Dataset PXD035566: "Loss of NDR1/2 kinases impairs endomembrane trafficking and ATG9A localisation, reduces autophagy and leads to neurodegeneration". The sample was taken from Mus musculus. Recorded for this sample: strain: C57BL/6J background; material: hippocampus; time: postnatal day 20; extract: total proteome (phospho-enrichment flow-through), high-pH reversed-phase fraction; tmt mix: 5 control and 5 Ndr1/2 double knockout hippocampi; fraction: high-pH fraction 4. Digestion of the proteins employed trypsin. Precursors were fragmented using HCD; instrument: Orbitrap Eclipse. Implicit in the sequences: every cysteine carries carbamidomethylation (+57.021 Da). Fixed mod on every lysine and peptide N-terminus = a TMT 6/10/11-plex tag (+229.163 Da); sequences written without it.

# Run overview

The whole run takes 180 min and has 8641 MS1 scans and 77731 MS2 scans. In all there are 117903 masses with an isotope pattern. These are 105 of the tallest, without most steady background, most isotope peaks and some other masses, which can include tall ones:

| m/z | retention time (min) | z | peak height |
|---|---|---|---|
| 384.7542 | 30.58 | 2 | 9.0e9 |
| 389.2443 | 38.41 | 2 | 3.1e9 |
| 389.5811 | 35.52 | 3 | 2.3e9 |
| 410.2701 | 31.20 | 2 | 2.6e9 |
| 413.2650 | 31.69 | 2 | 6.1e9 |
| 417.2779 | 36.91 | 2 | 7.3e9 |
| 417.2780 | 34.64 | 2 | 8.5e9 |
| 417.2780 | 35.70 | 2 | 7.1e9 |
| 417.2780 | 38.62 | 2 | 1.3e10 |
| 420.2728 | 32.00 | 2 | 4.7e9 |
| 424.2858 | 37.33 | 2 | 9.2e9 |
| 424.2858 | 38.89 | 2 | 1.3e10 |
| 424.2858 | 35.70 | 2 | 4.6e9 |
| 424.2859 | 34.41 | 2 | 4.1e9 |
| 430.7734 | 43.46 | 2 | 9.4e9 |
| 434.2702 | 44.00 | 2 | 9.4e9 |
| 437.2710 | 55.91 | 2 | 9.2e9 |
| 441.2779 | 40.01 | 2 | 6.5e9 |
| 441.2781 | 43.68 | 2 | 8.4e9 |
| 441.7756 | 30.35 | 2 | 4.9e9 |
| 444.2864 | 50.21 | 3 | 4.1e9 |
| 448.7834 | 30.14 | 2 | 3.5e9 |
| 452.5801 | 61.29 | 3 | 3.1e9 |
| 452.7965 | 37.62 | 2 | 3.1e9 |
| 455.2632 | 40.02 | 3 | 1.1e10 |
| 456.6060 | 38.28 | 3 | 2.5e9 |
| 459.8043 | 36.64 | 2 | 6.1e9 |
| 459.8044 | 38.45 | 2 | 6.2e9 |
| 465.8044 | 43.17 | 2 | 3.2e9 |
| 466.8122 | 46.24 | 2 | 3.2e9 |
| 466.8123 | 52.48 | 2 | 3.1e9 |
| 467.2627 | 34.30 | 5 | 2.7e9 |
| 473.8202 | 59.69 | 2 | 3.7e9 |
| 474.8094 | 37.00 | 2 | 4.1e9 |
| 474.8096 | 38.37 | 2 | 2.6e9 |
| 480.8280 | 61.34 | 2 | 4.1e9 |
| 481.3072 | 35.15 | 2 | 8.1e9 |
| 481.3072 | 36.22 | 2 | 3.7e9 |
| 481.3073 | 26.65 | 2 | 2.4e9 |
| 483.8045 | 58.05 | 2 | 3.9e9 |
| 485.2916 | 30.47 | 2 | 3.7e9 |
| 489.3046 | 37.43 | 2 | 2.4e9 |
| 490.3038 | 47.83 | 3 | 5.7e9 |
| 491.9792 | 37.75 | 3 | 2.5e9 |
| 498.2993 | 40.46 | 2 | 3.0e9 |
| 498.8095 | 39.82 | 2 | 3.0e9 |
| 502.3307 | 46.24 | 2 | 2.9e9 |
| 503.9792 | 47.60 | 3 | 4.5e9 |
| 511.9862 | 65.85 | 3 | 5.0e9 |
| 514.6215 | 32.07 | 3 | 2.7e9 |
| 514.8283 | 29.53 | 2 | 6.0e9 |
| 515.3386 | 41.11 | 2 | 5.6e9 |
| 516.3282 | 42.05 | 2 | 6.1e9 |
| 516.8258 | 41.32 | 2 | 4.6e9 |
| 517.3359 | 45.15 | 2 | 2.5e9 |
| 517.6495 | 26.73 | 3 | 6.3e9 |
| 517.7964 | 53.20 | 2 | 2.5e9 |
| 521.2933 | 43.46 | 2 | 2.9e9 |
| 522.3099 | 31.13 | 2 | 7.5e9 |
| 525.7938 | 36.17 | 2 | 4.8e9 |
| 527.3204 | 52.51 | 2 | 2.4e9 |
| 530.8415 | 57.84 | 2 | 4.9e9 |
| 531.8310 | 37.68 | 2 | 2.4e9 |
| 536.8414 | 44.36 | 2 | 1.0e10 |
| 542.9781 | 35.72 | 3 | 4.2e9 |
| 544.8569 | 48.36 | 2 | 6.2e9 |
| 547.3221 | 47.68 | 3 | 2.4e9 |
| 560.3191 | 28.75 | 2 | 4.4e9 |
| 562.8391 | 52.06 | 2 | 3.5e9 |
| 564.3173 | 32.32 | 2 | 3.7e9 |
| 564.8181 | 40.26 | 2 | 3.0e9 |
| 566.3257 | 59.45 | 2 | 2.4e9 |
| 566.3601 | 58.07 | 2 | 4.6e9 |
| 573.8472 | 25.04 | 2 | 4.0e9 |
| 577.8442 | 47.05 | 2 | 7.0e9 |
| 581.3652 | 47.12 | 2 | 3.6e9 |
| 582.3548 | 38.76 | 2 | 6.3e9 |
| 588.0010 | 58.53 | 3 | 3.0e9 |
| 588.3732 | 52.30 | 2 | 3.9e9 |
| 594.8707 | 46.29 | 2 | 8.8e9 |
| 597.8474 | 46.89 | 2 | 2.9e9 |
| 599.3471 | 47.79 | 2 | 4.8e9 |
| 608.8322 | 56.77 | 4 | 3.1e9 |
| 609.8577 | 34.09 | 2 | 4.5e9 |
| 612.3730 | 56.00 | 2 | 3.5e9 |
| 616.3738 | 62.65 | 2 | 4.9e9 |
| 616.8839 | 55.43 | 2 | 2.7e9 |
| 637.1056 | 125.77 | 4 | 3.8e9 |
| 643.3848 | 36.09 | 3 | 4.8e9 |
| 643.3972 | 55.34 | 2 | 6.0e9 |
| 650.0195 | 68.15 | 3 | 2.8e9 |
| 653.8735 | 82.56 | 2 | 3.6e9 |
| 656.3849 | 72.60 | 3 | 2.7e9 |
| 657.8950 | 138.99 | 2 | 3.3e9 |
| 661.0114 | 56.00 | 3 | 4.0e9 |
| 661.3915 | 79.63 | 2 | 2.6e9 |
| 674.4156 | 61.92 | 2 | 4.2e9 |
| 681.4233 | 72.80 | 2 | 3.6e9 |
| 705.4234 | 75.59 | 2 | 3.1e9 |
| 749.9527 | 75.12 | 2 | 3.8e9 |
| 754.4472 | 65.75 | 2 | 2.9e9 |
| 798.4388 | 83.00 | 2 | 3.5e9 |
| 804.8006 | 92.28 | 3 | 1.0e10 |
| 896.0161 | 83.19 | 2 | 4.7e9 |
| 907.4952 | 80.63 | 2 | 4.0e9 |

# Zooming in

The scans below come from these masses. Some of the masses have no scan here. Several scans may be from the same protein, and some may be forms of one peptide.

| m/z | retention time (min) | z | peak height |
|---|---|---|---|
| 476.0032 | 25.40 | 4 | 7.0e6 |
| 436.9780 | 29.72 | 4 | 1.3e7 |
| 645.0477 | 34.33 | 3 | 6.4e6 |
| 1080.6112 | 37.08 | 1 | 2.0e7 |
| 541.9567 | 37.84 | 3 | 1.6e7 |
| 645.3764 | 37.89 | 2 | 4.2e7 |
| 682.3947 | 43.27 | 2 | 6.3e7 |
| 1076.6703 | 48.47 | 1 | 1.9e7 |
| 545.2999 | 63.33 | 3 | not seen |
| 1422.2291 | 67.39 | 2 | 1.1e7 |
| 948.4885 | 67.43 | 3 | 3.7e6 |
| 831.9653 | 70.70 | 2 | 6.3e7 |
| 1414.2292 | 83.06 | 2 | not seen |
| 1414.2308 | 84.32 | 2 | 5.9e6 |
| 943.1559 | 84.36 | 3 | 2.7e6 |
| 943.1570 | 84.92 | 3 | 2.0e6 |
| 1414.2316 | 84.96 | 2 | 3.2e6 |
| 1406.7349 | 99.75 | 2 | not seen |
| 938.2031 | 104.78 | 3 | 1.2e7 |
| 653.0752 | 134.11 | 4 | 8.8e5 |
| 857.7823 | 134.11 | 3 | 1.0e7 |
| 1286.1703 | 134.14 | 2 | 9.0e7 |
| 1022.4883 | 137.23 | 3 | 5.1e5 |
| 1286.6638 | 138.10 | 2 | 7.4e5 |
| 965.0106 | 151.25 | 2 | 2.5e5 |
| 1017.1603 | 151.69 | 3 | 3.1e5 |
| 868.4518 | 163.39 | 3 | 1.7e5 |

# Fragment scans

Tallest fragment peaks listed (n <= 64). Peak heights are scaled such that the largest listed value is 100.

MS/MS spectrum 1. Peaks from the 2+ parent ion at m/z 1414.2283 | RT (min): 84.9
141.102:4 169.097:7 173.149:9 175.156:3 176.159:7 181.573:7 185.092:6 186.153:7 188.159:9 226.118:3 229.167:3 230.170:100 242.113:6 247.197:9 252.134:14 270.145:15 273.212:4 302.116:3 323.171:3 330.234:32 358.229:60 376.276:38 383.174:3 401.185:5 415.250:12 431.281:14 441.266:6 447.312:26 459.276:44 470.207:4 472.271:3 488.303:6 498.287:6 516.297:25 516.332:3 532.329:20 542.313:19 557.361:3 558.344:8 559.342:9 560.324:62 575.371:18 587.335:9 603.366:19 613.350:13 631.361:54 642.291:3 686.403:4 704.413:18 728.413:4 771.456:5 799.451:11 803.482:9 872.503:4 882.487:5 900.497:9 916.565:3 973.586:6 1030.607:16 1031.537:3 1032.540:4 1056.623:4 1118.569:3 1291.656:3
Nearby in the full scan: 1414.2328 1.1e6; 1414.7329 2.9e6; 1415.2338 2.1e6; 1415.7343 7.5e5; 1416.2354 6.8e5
Annotated peaks: 230.170 is tag ion, 560.324 is b3, 358.229 is b1, 631.361 is b4, 459.276 is b2, 376.276 is y1, 330.234 is a1, 447.312 is y2, 532.329 is a3, 603.366 is a4, 542.313 is b3-H2O, 575.371 is y3, 704.413 is y4, 270.145 is internal-TAP, 431.281 is a2, 252.134 is internal-TAP-H2O, 613.350 is b4-H2O, 799.451 is b6, 900.497 is b7, 803.482 is y5, 558.344 is y3-NH3, 169.097 is internal-AP, 973.586 is y7, 441.266 is b2-H2O, 771.456 is a6, 882.487 is b7-H2O, 401.185 is internal-PATM, 141.102 is internal-AP-CO, 686.403 is y4-H2O, 1056.623 is y8-CH4SO, 728.413 is b5, 1032.540 is b8 iso1, 872.503 is a7, 1031.537 is b8, 1118.569 is b9, 557.361 is y3-H2O, 916.565 is y6
Proposed peptides:
1. QTTAPATMSTAASGTTM[Oxidation]GLVEQAK - 0.98

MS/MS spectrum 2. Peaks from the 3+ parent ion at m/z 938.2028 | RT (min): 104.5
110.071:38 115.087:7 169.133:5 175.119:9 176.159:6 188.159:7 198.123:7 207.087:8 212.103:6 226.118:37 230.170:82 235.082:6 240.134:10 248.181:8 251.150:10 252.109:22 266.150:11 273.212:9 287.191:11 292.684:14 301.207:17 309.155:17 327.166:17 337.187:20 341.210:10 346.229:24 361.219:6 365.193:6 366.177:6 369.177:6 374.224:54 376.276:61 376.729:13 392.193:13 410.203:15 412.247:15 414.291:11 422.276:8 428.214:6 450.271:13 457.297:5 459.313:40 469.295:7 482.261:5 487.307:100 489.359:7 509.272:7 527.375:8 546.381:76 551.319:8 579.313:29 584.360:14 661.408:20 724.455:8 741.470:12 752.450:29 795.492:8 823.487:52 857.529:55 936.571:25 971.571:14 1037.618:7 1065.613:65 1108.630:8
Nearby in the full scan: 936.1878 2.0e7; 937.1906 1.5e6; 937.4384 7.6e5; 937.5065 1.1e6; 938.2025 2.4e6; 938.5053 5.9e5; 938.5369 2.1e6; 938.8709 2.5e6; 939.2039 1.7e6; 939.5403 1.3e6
Annotated peaks: 487.307 is b3, 230.170 is tag ion, 546.381 is y3, 1065.613 is b9, 376.276 is y1, 857.529 is y6, 374.224 is b2, 823.487 is b7, 459.313 is a3, 110.071 is immonium H, 226.118 is internal-PQ, 579.313 is internal-PPAALE, 752.450 is b6, 936.571 is b8, 346.229 is a2, 252.109 is internal-HN, 661.408 is y4, 337.187 is internal-PPAA, 309.155 is internal-PQT-H2O, 327.166 is internal-PQT, 971.571 is y7, 584.360 is b4, 450.271 is internal-PPAAL, 266.150 is internal-PPA, 287.191 is b1, 240.134 is internal-PAA, 251.150 is internal-IH, 1108.630 is y8, 724.455 is a6, 795.492 is a7, 1037.618 is a9, 489.359 is y2, 198.123 is internal-PQ-CO, 469.295 is b3-H2O, 428.214 is internal-PQTT, 369.177 is internal-PVDG, 365.193 is internal-IHN, 212.103 is internal-NP, 482.261 is internal-PAALE
Proposed peptides:
1. GSLPPAALEPQTTVIHNPVDGIK - 0.99

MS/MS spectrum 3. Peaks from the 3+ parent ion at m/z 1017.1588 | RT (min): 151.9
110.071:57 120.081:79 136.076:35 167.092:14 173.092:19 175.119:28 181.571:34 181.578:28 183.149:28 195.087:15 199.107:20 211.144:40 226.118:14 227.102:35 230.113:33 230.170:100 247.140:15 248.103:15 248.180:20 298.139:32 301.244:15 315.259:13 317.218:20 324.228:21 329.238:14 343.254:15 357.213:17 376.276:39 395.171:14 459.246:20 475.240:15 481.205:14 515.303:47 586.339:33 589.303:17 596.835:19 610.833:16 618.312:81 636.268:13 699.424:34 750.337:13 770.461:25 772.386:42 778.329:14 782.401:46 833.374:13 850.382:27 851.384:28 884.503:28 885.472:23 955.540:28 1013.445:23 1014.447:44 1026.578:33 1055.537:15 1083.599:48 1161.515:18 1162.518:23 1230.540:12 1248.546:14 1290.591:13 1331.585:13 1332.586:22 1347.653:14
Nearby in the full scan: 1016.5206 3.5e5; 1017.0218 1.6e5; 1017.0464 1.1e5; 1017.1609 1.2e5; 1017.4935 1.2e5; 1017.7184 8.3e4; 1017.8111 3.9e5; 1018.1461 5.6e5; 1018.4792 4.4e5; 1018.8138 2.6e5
Annotated peaks: 230.170 is tag ion, 618.312 is b3, 120.081 is immonium F, 110.071 is immonium H, 772.386 is b5, 298.139 is internal-PEA, 175.119 is y1, 885.472 is b6, 459.246 is y3, 1055.537 is b8-H2O, 343.254 is b1, 778.329 is y6, 315.259 is a1, 1290.591 is y11
Proposed peptides:
1. ICDPGLTSFEPEALGNLVEGM[Oxidation]DFHR - 0.90

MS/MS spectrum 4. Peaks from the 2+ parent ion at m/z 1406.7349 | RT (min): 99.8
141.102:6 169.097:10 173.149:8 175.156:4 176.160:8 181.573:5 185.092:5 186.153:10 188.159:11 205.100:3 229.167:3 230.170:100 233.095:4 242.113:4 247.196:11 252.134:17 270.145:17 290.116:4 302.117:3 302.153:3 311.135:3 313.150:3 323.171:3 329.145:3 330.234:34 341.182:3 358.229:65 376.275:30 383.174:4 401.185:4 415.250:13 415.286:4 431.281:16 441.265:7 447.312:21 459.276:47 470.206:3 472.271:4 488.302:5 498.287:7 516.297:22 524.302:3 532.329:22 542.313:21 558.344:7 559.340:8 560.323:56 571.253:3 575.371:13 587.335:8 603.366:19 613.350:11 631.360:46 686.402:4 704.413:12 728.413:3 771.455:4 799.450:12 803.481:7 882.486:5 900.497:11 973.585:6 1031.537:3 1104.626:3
Annotated peaks: 230.170 is tag ion, 358.229 is b1, 560.323 is b3, 459.276 is b2, 631.360 is b4, 330.234 is a1, 376.275 is y1, 532.329 is a3, 447.312 is y2, 542.313 is b3-H2O, 603.366 is a4, 252.134 is internal-TAP-H2O, 270.145 is internal-TAP, 431.281 is a2, 575.371 is y3, 704.413 is y4, 799.450 is b6, 613.350 is b4-H2O, 900.497 is b7, 169.097 is internal-AP, 558.344 is y3-NH3, 441.265 is b2-H2O, 803.481 is y5, 141.102 is internal-AP-CO, 973.585 is y7, 882.486 is b7-H2O, 771.455 is a6, 401.185 is internal-PATM, 686.402 is y4-H2O, 233.095 is internal-TM, 290.116 is internal-TMG, 205.100 is internal-TM-CO, 302.153 is internal-MGL, 1031.537 is b8, 311.135 is internal-EQA-H2O, 329.145 is internal-EQA, 728.413 is b5, 341.182 is internal-TAPA, 1104.626 is y8
Proposed peptides:
1. QTTAPATMSTAASGTTMGLVEQAK selected as M+1 - 0.99

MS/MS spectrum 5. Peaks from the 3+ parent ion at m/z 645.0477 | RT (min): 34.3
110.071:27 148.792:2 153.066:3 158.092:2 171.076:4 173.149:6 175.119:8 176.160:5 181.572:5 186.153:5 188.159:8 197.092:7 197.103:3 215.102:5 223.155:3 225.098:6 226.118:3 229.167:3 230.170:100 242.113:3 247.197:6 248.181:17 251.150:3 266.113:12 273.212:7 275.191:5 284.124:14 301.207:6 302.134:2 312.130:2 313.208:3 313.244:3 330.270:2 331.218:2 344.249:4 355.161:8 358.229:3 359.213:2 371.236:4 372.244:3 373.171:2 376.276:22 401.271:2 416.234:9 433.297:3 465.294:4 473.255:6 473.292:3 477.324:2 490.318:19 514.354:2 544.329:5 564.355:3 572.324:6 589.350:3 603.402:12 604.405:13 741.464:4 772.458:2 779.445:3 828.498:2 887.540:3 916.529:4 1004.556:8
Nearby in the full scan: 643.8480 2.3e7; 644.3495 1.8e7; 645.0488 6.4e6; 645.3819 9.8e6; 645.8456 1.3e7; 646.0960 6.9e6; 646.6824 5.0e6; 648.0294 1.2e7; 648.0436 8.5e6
Annotated peaks: 230.170 is tag ion, 376.276 is y1, 416.234 is b2, 1004.556 is y7, 273.212 is a1, 301.207 is b1, 473.255 is b3, 572.324 is b4, 544.329 is a4, 465.294 is b5^2, 779.445 is y5, 564.355 is y3, 477.324 is y2
Proposed peptides:
1. ADGVKPQTNSTK - 0.99

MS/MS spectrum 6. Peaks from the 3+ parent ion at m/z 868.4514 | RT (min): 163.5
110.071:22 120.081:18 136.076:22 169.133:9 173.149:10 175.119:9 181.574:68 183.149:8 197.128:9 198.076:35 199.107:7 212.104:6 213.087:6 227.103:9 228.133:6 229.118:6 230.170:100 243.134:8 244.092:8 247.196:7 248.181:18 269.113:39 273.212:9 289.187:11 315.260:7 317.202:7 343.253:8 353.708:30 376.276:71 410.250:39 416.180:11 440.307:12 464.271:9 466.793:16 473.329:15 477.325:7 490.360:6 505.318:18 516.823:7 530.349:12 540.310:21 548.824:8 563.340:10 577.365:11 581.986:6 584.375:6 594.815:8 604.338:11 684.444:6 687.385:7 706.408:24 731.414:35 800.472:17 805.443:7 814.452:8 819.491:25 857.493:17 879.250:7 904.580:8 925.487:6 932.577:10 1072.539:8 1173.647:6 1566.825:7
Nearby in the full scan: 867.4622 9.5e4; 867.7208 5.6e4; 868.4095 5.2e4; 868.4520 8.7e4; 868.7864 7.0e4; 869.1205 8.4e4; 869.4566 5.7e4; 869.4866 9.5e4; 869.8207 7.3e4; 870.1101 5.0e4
Annotated peaks: no assignments
Proposed peptides: no peptide assigned

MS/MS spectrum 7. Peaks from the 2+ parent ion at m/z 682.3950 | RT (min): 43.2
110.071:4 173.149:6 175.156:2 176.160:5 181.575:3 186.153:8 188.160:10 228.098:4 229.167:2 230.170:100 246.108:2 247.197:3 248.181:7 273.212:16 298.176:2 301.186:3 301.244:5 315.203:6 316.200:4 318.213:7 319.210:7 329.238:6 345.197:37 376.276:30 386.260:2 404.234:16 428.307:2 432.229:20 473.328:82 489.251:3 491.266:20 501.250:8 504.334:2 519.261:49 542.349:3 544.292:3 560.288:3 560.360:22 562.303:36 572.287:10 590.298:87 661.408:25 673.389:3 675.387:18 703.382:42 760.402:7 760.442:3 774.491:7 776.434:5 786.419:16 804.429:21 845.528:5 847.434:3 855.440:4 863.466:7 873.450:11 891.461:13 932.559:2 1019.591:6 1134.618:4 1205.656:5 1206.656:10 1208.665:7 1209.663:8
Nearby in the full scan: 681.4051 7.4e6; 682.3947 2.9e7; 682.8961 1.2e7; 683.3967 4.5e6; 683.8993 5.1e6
Annotated peaks: 230.170 is tag ion, 590.298 is b4, 473.328 is y2, 519.261 is b3, 703.382 is b5, 345.197 is b1, 562.303 is a4, 376.276 is y1, 661.408 is y4, 560.360 is y3, 804.429 is b6, 432.229 is b2, 491.266 is a3, 675.387 is a5, 404.234 is a2, 786.419 is b6-H2O, 891.461 is b7, 873.450 is b7-H2O, 572.287 is b4-H2O, 501.250 is b3-H2O, 863.466 is a7, 774.491 is y5, 1019.591 is y8, 776.434 is a6, 845.528 is y6, 228.098 is internal-SSA-H2O, 673.389 is precursor-H2O^2, 542.349 is y3-H2O, 932.559 is y7, 246.108 is internal-SSA
Proposed peptides:
1. N[Deamidated]SSAITSPK - 0.99

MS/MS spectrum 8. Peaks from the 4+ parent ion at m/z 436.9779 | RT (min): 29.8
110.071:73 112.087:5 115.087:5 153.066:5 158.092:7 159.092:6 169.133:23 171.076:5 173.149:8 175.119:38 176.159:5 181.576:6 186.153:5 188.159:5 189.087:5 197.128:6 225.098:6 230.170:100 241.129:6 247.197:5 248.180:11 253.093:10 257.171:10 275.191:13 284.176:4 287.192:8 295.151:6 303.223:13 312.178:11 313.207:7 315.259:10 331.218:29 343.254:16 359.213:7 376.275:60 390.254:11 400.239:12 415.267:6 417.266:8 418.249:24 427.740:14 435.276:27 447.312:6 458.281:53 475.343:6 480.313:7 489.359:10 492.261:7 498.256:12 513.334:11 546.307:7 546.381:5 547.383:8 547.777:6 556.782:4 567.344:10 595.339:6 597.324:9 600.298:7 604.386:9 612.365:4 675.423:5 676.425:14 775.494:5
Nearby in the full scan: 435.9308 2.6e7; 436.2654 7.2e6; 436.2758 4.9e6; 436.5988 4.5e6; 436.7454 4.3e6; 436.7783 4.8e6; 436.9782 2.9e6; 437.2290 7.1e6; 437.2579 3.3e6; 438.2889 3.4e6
Annotated peaks: 230.170 is tag ion, 110.071 is immonium H, 175.119 is y1, 331.218 is b1, 418.249 is b2, 427.740 is y6^2, 303.223 is a1, 498.256 is y3, 400.239 is b2-H2O, 390.254 is a2, 312.178 is y2, 597.324 is y4, 600.298 is y9^2, 158.092 is y1-NH3, 546.307 is b3, 492.261 is y7^2, 159.092 is immonium W, 547.777 is y8-H2O^2, 295.151 is y2-NH3, 112.087 is immonium R-NH3, 556.782 is y8^2
Proposed peptides:
1. TSQSEETRVWHR - 0.99

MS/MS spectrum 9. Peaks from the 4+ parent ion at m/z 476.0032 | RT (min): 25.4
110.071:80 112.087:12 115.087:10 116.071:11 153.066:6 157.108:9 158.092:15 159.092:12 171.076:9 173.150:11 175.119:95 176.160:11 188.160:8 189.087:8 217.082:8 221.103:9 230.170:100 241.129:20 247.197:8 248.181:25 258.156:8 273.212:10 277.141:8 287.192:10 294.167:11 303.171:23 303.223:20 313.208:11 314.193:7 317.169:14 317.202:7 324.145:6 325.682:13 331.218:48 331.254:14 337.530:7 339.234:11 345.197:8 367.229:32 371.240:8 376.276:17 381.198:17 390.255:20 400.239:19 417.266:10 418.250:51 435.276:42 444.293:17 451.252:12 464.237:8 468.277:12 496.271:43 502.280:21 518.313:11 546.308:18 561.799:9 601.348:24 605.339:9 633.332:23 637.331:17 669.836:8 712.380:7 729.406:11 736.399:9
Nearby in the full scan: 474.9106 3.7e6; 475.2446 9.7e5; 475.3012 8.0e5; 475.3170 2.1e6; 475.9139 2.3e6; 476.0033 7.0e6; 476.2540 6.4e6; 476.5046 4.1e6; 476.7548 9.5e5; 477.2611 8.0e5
Relative to scan 8, the neutral mass is about 156.10 Da heavier. The peaks in common include scan 8's b1, b2, b3 and y1. Moved by the same mass: that scan's y2 to 468.277 (y3 here).
Annotated peaks: 230.170 is tag ion, 175.119 is y1, 110.071 is immonium H, 418.250 is b2, 331.218 is b1, 390.255 is a2, 303.223 is a1, 400.239 is b2-H2O, 546.308 is b3, 637.331 is y4-NH3, 158.092 is y1-NH3, 451.252 is y3-NH3, 112.087 is immonium R-NH3, 468.277 is y3, 159.092 is immonium W, 313.208 is y2-H2O, 518.313 is a3, 294.167 is internal-HR, 561.799 is y8-NH3^2, 157.108 is y1-H2O, 736.399 is y5-NH3, 217.082 is internal-SE, 669.836 is y10-NH3^2, 258.156 is internal-TR, 189.087 is internal-SE-CO, 314.193 is y2-NH3, 337.530 is y7^3, 324.145 is internal-WH
Proposed peptides:
1. TSQSEETRVWHRR - 0.99

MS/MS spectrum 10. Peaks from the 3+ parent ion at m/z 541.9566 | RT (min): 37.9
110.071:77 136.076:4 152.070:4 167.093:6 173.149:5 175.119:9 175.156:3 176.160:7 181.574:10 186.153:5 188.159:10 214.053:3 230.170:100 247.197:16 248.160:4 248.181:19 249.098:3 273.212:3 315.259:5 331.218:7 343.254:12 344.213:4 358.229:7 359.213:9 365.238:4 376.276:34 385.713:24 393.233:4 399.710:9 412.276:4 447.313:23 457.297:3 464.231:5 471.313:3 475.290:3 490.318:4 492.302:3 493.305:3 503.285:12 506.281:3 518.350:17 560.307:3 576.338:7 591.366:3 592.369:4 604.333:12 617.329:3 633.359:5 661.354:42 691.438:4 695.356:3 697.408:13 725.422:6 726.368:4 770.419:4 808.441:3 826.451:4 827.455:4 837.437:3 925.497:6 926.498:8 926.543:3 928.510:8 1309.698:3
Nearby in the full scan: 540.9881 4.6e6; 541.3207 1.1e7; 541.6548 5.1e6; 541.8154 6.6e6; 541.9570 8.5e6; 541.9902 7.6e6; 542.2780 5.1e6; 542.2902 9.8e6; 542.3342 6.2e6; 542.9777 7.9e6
Annotated peaks: 230.170 is tag ion, 110.071 is immonium H, 661.354 is b4, 376.276 is y1, 697.408 is y4, 503.285 is b2, 604.333 is b3, 343.254 is b1, 399.710 is b5^2, 576.338 is a3, 464.231 is b6^2, 315.259 is a1, 633.359 is a4, 136.076 is immonium Y, 826.451 is y5, 475.290 is a2, 808.441 is y5-H2O
Proposed peptides:
1. LCTGHEYASK - 0.95

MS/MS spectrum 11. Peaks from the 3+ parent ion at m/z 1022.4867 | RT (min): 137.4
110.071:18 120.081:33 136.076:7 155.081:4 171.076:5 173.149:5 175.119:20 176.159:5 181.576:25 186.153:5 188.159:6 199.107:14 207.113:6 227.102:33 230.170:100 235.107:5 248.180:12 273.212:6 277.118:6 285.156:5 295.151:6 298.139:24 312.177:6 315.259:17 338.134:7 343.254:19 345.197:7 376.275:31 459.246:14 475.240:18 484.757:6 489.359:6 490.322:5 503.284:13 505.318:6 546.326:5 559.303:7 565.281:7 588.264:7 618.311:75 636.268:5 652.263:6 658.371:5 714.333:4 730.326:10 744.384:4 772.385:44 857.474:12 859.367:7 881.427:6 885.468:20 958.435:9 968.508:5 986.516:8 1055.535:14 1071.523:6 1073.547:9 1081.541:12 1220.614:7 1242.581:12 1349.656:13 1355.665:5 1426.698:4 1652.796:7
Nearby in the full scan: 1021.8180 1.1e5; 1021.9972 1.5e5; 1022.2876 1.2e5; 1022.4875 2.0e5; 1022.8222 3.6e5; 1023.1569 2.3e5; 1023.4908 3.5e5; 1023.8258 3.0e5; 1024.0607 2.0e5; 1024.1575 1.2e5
Annotated peaks: 230.170 is tag ion, 618.311 is b3, 772.385 is b5, 120.081 is immonium F, 175.119 is y1, 885.468 is b6, 343.254 is b1, 110.071 is immonium H, 315.259 is a1, 459.246 is y3, 1055.535 is b8-H2O, 1349.656 is b10, 503.284 is b2, 857.474 is a6, 1073.547 is b8, 986.516 is b7, 1220.614 is b9, 1652.796 is y15-CH4SO, 207.113 is internal-SF-CO, 277.118 is internal-FE, 312.177 is y2, 295.151 is y2-NH3, 285.156 is internal-LGN, 968.508 is b7-H2O, 235.107 is internal-SF, 155.081 is internal-PG, 714.333 is y6-CH4SO
Proposed peptides:
1. ICDPGLTSFEP[Oxidation]EALGNLVEGM[Oxidation]DFHR - 0.30

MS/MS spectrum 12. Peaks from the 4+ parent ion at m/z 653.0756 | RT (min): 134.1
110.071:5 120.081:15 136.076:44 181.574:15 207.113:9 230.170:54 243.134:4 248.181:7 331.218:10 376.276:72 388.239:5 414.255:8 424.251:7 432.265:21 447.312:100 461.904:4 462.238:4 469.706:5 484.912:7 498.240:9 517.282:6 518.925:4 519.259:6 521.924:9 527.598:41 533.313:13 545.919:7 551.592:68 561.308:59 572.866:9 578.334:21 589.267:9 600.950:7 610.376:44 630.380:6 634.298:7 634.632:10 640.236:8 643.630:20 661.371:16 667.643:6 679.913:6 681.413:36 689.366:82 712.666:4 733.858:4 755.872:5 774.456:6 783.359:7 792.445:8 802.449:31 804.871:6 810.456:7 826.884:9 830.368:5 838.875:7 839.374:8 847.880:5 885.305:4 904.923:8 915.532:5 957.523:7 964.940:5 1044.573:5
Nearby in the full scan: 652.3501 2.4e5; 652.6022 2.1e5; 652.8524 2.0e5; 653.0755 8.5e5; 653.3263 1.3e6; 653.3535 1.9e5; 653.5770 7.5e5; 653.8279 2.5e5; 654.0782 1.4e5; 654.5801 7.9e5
Annotated peaks: 447.312 is y2, 689.366 is b4, 376.276 is y1, 561.308 is b3, 230.170 is tag ion, 136.076 is immonium Y, 610.376 is y3, 681.413 is y4, 802.449 is b5, 432.265 is b2, 661.371 is a4, 120.081 is immonium F, 533.313 is a3, 331.218 is b1, 839.374 is y13-NH3^2, 792.445 is y5-H2O, 414.255 is b2-H2O, 810.456 is y5, 957.523 is y6, 838.875 is y13-H2O^2, 783.359 is y12^2, 774.456 is a5, 847.880 is y13^2, 1044.573 is b7, 915.532 is b6, 243.134 is internal-IE
Proposed peptides:
1. TTEQLIEAVNNGDFEAYAK with a calcium ion in place of two protons (+37.947 Da) (unlocalised) - 0.90

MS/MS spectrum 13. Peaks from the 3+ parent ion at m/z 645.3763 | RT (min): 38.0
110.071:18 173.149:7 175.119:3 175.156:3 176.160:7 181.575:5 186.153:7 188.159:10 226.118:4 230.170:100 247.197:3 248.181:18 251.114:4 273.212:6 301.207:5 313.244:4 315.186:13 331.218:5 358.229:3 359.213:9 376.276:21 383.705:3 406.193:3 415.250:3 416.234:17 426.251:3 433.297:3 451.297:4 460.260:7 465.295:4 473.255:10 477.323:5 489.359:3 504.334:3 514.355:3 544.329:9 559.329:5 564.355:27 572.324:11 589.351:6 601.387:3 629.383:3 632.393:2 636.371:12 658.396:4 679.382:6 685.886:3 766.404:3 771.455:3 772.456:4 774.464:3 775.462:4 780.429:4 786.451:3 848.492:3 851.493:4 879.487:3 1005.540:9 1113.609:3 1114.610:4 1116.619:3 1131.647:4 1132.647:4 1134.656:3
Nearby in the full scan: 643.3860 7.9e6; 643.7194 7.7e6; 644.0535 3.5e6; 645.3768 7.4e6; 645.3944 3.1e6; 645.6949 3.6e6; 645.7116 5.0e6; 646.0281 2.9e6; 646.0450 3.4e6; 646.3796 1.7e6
Against scan 5, the neutral mass is about 0.99 Da heavier. Shared peaks include that scan's b1, b2, b3, b4, b5^2, y1, y2 and y3. Moved by the same mass: that scan's y5 to 780.429, y7 to 1005.540.
Annotated peaks: 230.170 is tag ion, 564.355 is y3, 376.276 is y1, 416.234 is b2, 572.324 is b4, 473.255 is b3, 1005.540 is y7, 544.329 is a4, 679.382 is y4, 273.212 is a1, 301.207 is b1, 477.323 is y2, 780.429 is y5, 465.295 is b5^2, 514.355 is internal-GVK, 685.886 is b9^2, 629.383 is internal-DGVK
Proposed peptides:
1. ADGVKPQTN[Deamidated]STK - 0.99

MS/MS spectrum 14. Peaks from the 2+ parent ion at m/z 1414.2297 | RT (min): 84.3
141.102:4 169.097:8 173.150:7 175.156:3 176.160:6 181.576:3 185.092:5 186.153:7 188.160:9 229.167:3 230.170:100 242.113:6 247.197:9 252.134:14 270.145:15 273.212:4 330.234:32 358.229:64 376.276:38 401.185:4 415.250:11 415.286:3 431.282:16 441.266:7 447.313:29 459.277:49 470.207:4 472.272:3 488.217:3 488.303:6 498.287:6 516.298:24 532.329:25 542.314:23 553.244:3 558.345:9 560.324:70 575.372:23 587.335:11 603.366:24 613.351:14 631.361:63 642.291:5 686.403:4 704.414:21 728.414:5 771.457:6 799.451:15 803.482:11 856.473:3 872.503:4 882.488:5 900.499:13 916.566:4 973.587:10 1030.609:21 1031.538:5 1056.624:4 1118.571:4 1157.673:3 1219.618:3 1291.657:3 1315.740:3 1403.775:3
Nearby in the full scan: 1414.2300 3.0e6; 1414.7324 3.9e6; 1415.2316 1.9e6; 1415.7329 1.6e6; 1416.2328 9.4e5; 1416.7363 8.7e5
The same precursor as scan 1. Recurring here: scan 1's b9, y1, y2, y3, y4, y5, y6 and y7.
Annotated peaks: 230.170 is tag ion, 560.324 is b3, 358.229 is b1, 631.361 is b4, 459.277 is b2, 376.276 is y1, 330.234 is a1, 447.313 is y2, 532.329 is a3, 603.366 is a4, 542.314 is b3-H2O, 575.372 is y3, 704.414 is y4, 431.282 is a2, 270.145 is internal-TAP, 799.451 is b6, 613.351 is b4-H2O, 252.134 is internal-TAP-H2O, 900.499 is b7, 803.482 is y5, 973.587 is y7, 558.345 is y3-NH3, 169.097 is internal-AP, 441.266 is b2-H2O, 771.457 is a6, 1031.538 is b8, 882.488 is b7-H2O, 728.414 is b5, 401.185 is internal-PATM, 1056.624 is y8-CH4SO, 686.403 is y4-H2O, 141.102 is internal-AP-CO, 872.503 is a7, 916.566 is y6, 1118.571 is b9, 1157.673 is y9-CH4SO, 1219.618 is b10, 488.217 is internal-PATMS, 1315.740 is y11-CH4SO
Proposed peptides:
1. QTTAPATMSTAASGTTM[Oxidation]GLVEQAK - 0.99

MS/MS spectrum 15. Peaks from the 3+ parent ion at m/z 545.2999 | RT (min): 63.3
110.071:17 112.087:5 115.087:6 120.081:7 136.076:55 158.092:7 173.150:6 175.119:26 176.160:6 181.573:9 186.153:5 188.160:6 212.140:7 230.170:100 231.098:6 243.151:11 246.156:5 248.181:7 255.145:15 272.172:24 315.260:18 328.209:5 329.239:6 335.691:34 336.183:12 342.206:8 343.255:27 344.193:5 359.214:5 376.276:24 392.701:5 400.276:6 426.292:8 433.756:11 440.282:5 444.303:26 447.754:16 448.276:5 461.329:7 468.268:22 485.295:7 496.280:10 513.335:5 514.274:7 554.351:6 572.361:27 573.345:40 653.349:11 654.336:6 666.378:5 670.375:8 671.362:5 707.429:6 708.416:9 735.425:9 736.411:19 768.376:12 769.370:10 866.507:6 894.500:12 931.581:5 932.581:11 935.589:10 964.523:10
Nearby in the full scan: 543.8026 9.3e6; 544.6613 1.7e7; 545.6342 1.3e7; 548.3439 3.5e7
Annotated peaks: 230.170 is tag ion, 136.076 is immonium Y, 573.345 is b3, 335.691 is y6^2, 343.255 is b1, 175.119 is y1, 444.303 is b2, 272.172 is y2, 468.268 is y4-NH3, 736.411 is b4, 315.260 is a1, 255.145 is y2-NH3, 768.376 is y7-NH3, 653.349 is y6-NH3, 243.151 is y4^2, 964.523 is b6, 708.416 is a4, 426.292 is b2-H2O, 670.375 is y6, 485.295 is y4, 158.092 is y1-NH3, 231.098 is internal-TQ[Deamidated], 112.087 is immonium R-NH3
Proposed peptides:
1. LTQ[Deamidated]YIDGQGRPR - 0.60
2. LTQYIDGQ[Deamidated]GRPR - 0.25
The doubt is over which residue is modified.

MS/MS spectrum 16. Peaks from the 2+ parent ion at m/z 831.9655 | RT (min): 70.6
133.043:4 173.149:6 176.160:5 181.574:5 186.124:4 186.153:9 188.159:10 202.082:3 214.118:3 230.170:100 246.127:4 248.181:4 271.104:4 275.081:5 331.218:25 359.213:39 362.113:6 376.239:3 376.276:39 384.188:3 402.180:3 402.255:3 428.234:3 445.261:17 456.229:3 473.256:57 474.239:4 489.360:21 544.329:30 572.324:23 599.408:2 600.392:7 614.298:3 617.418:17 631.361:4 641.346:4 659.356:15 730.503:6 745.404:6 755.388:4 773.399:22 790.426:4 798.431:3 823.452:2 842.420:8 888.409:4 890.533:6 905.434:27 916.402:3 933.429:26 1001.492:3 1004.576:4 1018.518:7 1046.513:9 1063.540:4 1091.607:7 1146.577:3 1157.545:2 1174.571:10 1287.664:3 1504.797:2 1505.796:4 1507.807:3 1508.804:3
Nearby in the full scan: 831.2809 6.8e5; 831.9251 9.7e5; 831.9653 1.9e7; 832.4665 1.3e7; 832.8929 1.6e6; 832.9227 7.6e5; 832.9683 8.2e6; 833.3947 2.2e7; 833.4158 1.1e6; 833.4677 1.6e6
Annotated peaks: 230.170 is tag ion, 473.256 is b2, 376.276 is y1, 359.213 is b1, 544.329 is a3, 905.434 is a6, 933.429 is b6, 331.218 is a1, 572.324 is b3, 773.399 is b5, 489.360 is y2, 617.418 is y3, 445.261 is a2, 659.356 is b4, 1174.571 is b8, 1046.513 is b7, 600.392 is y3-NH3, 1018.518 is a7, 1091.607 is y7, 362.113 is internal-SNC, 890.533 is y5, 745.404 is a5, 730.503 is y4, 275.081 is internal-NC, 631.361 is a4, 186.124 is internal-NV-CO, 641.346 is b4-H2O, 133.043 is immonium C(cam), 1004.576 is y6, 755.388 is b5-H2O, 1146.577 is a8, 202.082 is internal-SN, 916.402 is b6-NH3, 214.118 is internal-NV, 456.229 is b2-NH3, 1287.664 is b9, 402.180 is internal-CIQ, 823.452 is precursor-NH3^2, 1157.545 is b8-NH3, 599.408 is y3-H2O
Proposed peptides:
1. ENVSNCIQLK - 0.99

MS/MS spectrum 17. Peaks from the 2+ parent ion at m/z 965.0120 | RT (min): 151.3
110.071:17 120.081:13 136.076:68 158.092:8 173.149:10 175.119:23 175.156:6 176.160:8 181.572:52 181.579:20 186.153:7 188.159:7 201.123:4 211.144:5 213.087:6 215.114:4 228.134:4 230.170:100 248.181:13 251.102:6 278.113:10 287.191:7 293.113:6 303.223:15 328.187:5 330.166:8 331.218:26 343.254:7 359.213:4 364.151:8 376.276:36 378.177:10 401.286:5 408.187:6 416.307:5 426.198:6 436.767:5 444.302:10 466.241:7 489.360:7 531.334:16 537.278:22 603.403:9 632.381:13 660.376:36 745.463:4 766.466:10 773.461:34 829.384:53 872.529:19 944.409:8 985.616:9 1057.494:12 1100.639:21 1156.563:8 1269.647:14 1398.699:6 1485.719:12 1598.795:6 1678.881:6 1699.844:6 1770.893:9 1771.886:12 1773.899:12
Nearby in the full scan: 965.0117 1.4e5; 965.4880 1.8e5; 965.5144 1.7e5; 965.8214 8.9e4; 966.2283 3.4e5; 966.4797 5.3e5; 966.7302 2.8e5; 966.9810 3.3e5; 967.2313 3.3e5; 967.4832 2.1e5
Annotated peaks: 230.170 is tag ion, 136.076 is immonium Y, 829.384 is y7, 660.376 is b4, 773.461 is b5, 331.218 is b1, 175.119 is y1, 537.278 is y5, 1100.639 is b8, 872.529 is b6, 531.334 is b3, 303.223 is a1, 1269.647 is y11, 632.381 is a4, 1485.719 is y13, 1057.494 is y9, 378.177 is y3-NH3, 444.302 is b2, 985.616 is b7, 330.166 is internal-LSE, 364.151 is internal-YEA, 1156.563 is y10, 158.092 is y1-NH3, 944.409 is y8, 466.241 is y4, 1398.699 is y12, 1598.795 is y14, 293.113 is internal-YE, 328.187 is internal-VLD, 416.307 is a2, 215.114 is y2-NH3, 201.123 is internal-LS, 745.463 is a5
Proposed peptides:
1. TLSELVLDYEAAYGR - 0.99

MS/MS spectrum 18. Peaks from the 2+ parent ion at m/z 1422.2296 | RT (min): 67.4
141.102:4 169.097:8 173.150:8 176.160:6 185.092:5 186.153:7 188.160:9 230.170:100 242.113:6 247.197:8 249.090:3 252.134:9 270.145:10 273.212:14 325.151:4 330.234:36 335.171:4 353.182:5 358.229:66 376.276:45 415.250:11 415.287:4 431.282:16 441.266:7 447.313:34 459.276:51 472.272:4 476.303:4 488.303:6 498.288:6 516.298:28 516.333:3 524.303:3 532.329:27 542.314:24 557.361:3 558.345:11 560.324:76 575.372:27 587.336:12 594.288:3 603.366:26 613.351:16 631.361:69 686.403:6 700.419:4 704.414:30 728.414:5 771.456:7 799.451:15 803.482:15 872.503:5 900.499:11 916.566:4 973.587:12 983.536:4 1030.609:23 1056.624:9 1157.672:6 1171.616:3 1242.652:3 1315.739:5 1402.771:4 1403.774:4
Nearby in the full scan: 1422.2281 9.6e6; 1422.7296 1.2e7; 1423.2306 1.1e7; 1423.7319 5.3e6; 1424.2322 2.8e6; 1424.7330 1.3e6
Relative to scan 14, this peptide measures about 16.00 Da heavier. The peaks in common include that scan's b7, y1, y2, y3, y4, y5, y6 and y7.
Annotated peaks: 230.170 is tag ion, 560.324 is b3, 631.361 is b4, 358.229 is b1, 459.276 is b2, 376.276 is y1, 330.234 is a1, 447.313 is y2, 704.414 is y4, 575.372 is y3, 532.329 is a3, 603.366 is a4, 542.314 is b3-H2O, 613.351 is b4-H2O, 431.282 is a2, 803.482 is y5, 799.451 is b6, 973.587 is y7, 558.345 is y3-NH3, 900.499 is b7, 270.145 is internal-TAP, 252.134 is internal-TAP-H2O, 1056.624 is y8-CH4SO, 169.097 is internal-AP, 771.456 is a6, 441.266 is b2-H2O, 686.403 is y4-H2O, 1157.672 is y9-CH4SO, 872.503 is a7, 1315.739 is y11-CH4SO, 728.414 is b5, 916.566 is y6, 141.102 is internal-AP-CO, 1403.774 is y12-CH4SO iso1, 700.419 is a5, 983.536 is b8-CH4SO, 1402.771 is y12-CH4SO, 557.361 is y3-H2O, 249.090 is internal-TM[Oxidation], 1242.652 is b11-CH4SO, 1171.616 is b10-CH4SO
Proposed peptides:
1. QTTAPATM[Oxidation]STAASGTTM[Oxidation]GLVEQAK - 0.99

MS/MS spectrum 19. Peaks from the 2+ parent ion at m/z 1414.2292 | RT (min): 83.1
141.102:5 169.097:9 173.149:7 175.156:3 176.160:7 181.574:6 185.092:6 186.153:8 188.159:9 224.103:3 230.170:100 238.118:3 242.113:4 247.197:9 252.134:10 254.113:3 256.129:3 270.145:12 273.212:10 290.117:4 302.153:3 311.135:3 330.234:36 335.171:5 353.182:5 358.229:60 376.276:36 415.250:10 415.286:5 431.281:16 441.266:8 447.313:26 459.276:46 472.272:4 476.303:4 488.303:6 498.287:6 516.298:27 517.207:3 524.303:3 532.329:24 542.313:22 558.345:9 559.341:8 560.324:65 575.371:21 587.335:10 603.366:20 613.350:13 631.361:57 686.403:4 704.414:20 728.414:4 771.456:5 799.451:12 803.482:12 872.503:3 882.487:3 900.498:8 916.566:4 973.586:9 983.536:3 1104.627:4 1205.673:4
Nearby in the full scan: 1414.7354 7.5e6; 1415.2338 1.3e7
The same precursor as scan 14. A modification may sit on another residue here, which would move the fragments between the two sites. Shared peaks include scan 14's b7, y1, y2, y3, y4, y5, y6 and y7.
Annotated peaks: 230.170 is tag ion, 560.324 is b3, 358.229 is b1, 631.361 is b4, 459.276 is b2, 330.234 is a1, 376.276 is y1, 447.313 is y2, 532.329 is a3, 542.313 is b3-H2O, 575.371 is y3, 603.366 is a4, 704.414 is y4, 431.281 is a2, 613.350 is b4-H2O, 799.451 is b6, 803.482 is y5, 270.145 is internal-TAP, 252.134 is internal-TAP-H2O, 973.586 is y7, 169.097 is internal-AP, 558.345 is y3-NH3, 441.266 is b2-H2O, 900.498 is b7, 141.102 is internal-AP-CO, 771.456 is a6, 686.403 is y4-H2O, 1104.627 is y8, 1205.673 is y9, 728.414 is b5, 290.117 is internal-TMG, 916.566 is y6, 872.503 is a7, 983.536 is b8-CH4SO, 302.153 is internal-MGL, 882.487 is b7-H2O
Proposed peptides:
1. QTTAPATM[Oxidation]STAASGTTMGLVEQAK - 0.99

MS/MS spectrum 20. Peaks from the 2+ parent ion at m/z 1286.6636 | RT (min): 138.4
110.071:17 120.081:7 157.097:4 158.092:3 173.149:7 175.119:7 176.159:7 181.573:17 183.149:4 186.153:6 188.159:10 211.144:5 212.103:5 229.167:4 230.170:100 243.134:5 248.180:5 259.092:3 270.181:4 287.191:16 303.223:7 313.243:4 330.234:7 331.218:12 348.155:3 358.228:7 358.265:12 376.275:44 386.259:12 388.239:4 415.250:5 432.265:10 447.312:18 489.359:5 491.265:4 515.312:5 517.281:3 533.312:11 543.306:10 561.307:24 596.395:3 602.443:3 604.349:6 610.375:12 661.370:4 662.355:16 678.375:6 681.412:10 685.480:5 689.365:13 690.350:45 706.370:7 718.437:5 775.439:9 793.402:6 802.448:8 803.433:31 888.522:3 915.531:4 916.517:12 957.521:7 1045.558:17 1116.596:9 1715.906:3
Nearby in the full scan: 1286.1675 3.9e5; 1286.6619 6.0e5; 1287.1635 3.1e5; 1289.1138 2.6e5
Compared with scan 12, the neutral mass is about 36.96 Da lighter. Shared peaks include that scan's b1, b2, b3, y1, y2, y3, y4 and y6.
Annotated peaks: 230.170 is tag ion, 690.350 is b4, 376.275 is y1, 803.433 is b5, 561.307 is b3, 447.312 is y2, 1045.558 is b7, 662.355 is a4, 331.218 is b1, 358.265 is y1-H2O, 916.517 is b6, 610.375 is y3, 533.312 is a3, 432.265 is b2, 681.412 is y4, 775.439 is a5, 1116.596 is b8, 303.223 is a1, 120.081 is immonium F, 957.521 is y6, 243.134 is internal-Q[Deamidated]L, 888.522 is a6, 259.092 is internal-EQ[Deamidated], 348.155 is internal-FEA
Proposed peptides:
1. TTEQ[Deamidated]LIEAVNNGDFEAYAK - 0.98

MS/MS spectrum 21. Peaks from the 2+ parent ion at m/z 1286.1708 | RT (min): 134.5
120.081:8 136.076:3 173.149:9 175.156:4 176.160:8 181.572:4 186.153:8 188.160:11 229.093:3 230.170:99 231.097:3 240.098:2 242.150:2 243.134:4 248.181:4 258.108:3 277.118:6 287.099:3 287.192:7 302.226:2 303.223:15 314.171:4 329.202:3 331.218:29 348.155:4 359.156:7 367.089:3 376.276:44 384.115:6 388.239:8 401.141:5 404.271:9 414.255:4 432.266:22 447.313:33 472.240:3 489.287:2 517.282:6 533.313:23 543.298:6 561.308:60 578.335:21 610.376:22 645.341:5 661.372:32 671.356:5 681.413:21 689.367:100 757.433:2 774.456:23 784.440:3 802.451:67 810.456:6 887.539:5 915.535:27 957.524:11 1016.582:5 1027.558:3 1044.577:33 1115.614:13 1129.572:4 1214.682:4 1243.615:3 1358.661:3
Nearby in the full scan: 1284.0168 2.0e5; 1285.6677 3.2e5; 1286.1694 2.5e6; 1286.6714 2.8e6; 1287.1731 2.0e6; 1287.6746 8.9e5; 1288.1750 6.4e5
Against scan 20, the neutral mass is about 0.99 Da lighter. Shared peaks include that scan's b1, b2, b3, y1, y2, y3, y4 and y6. Shifted by that mass: that scan's b4 to 689.367, b5 to 802.451, b6 to 915.535, b7 to 1044.577, b8 to 1115.614.
Annotated peaks: 689.367 is b4, 230.170 is tag ion, 802.451 is b5, 561.308 is b3, 376.276 is y1, 447.313 is y2, 1044.577 is b7, 661.372 is a4, 331.218 is b1, 915.535 is b6, 533.313 is a3, 774.456 is a5, 610.376 is y3, 432.266 is b2, 681.413 is y4, 303.223 is a1, 1115.614 is b8, 957.524 is y6, 404.271 is a2, 120.081 is immonium F, 359.156 is internal-TEQ, 277.118 is internal-FE, 810.456 is y5, 543.298 is b3-H2O, 887.539 is a6, 671.356 is b4-H2O, 401.141 is internal-NNGD, 1016.582 is a7, 414.255 is b2-H2O, 243.134 is internal-IE, 1129.572 is y8, 314.171 is internal-IEA, 348.155 is internal-FEA, 1214.682 is b9, 136.076 is immonium Y, 472.240 is internal-TEQL, 1243.615 is y9, 784.440 is b5-H2O, 287.099 is internal-NGD, 231.097 is internal-TE, 229.093 is internal-NN, 258.108 is internal-EQ, 1027.558 is b7-NH3, 240.098 is internal-EQ-H2O, 242.150 is internal-QL
Proposed peptides:
1. TTEQLIEAVNNGDFEAYAK - 0.99

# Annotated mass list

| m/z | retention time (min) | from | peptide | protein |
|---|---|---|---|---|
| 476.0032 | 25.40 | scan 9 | TSQSEETRVWHRR | Camk2b (or a close relative) |
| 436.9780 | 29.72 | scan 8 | TSQSEETRVWHR | Camk2b (or a close relative) |
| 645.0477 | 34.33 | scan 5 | ADGVKPQTNSTK | Camk2b |
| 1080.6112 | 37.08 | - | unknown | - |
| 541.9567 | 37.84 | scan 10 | LCTGHEYASK | a variant or close relative of Camk2b |
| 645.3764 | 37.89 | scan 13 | ADGVKPQTN[Deamidated]STK | Camk2b |
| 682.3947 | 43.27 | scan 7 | N[Deamidated]SSAITSPK | Camk2b |
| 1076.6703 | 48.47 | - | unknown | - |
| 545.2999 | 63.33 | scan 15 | LTQ[Deamidated]YIDGQGRPR (site uncertain) | Camk2b (or a close relative) |
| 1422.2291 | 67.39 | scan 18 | QTTAPATM[Oxidation]STAASGTTM[Oxidation]GLVEQAK | Camk2b |
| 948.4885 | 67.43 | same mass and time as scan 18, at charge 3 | QTTAPATM[Oxidation]STAASGTTM[Oxidation]GLVEQAK | Camk2b |
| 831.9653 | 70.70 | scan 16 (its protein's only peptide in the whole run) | ENVSNCIQLK | Mcts1 (rests on one peptide) |
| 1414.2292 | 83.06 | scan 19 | QTTAPATM[Oxidation]STAASGTTMGLVEQAK | Camk2b |
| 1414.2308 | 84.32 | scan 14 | QTTAPATMSTAASGTTM[Oxidation]GLVEQAK | Camk2b |
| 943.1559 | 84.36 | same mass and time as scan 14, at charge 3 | QTTAPATMSTAASGTTM[Oxidation]GLVEQAK | Camk2b |
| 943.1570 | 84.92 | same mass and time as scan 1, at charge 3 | QTTAPATMSTAASGTTM[Oxidation]GLVEQAK | Camk2b |
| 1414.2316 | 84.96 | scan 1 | QTTAPATMSTAASGTTM[Oxidation]GLVEQAK | Camk2b |
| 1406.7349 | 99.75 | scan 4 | QTTAPATMSTAASGTTMGLVEQAK selected as M+1 | Camk2b |
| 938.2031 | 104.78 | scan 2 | GSLPPAALEPQTTVIHNPVDGIK | Camk2b |
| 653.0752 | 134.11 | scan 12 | TTEQLIEAVNNGDFEAYAK with a calcium ion in place of two protons (+37.947 Da) (unlocalised) | Camk2b |
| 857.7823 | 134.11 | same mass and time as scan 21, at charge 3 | TTEQLIEAVNNGDFEAYAK | Camk2b |
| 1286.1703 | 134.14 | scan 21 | TTEQLIEAVNNGDFEAYAK | Camk2b |
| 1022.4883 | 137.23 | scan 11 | ICDPGLTSFEP[Oxidation]EALGNLVEGM[Oxidation]DFHR (only a guess) | Camk2b, if the peptide is right |
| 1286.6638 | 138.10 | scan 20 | TTEQ[Deamidated]LIEAVNNGDFEAYAK | Camk2b |
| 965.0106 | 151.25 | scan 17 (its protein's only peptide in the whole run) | TLSELVLDYEAAYGR | Vash1 (rests on one peptide) |
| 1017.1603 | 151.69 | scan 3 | ICDPGLTSFEPEALGNLVEGM[Oxidation]DFHR | Camk2b |
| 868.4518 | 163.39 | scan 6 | unknown | - |

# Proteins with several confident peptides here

- Scans 1, 2, 3, 4, 5, 7, 8, 9, 10, 12, 13, 14, 15, 18, 19, 20 and 21: 10 peptides of Calcium/calmodulin-dependent protein kinase type II subunit beta (Camk2b, P28652) or of its close relatives. Scan 11 may belong here too.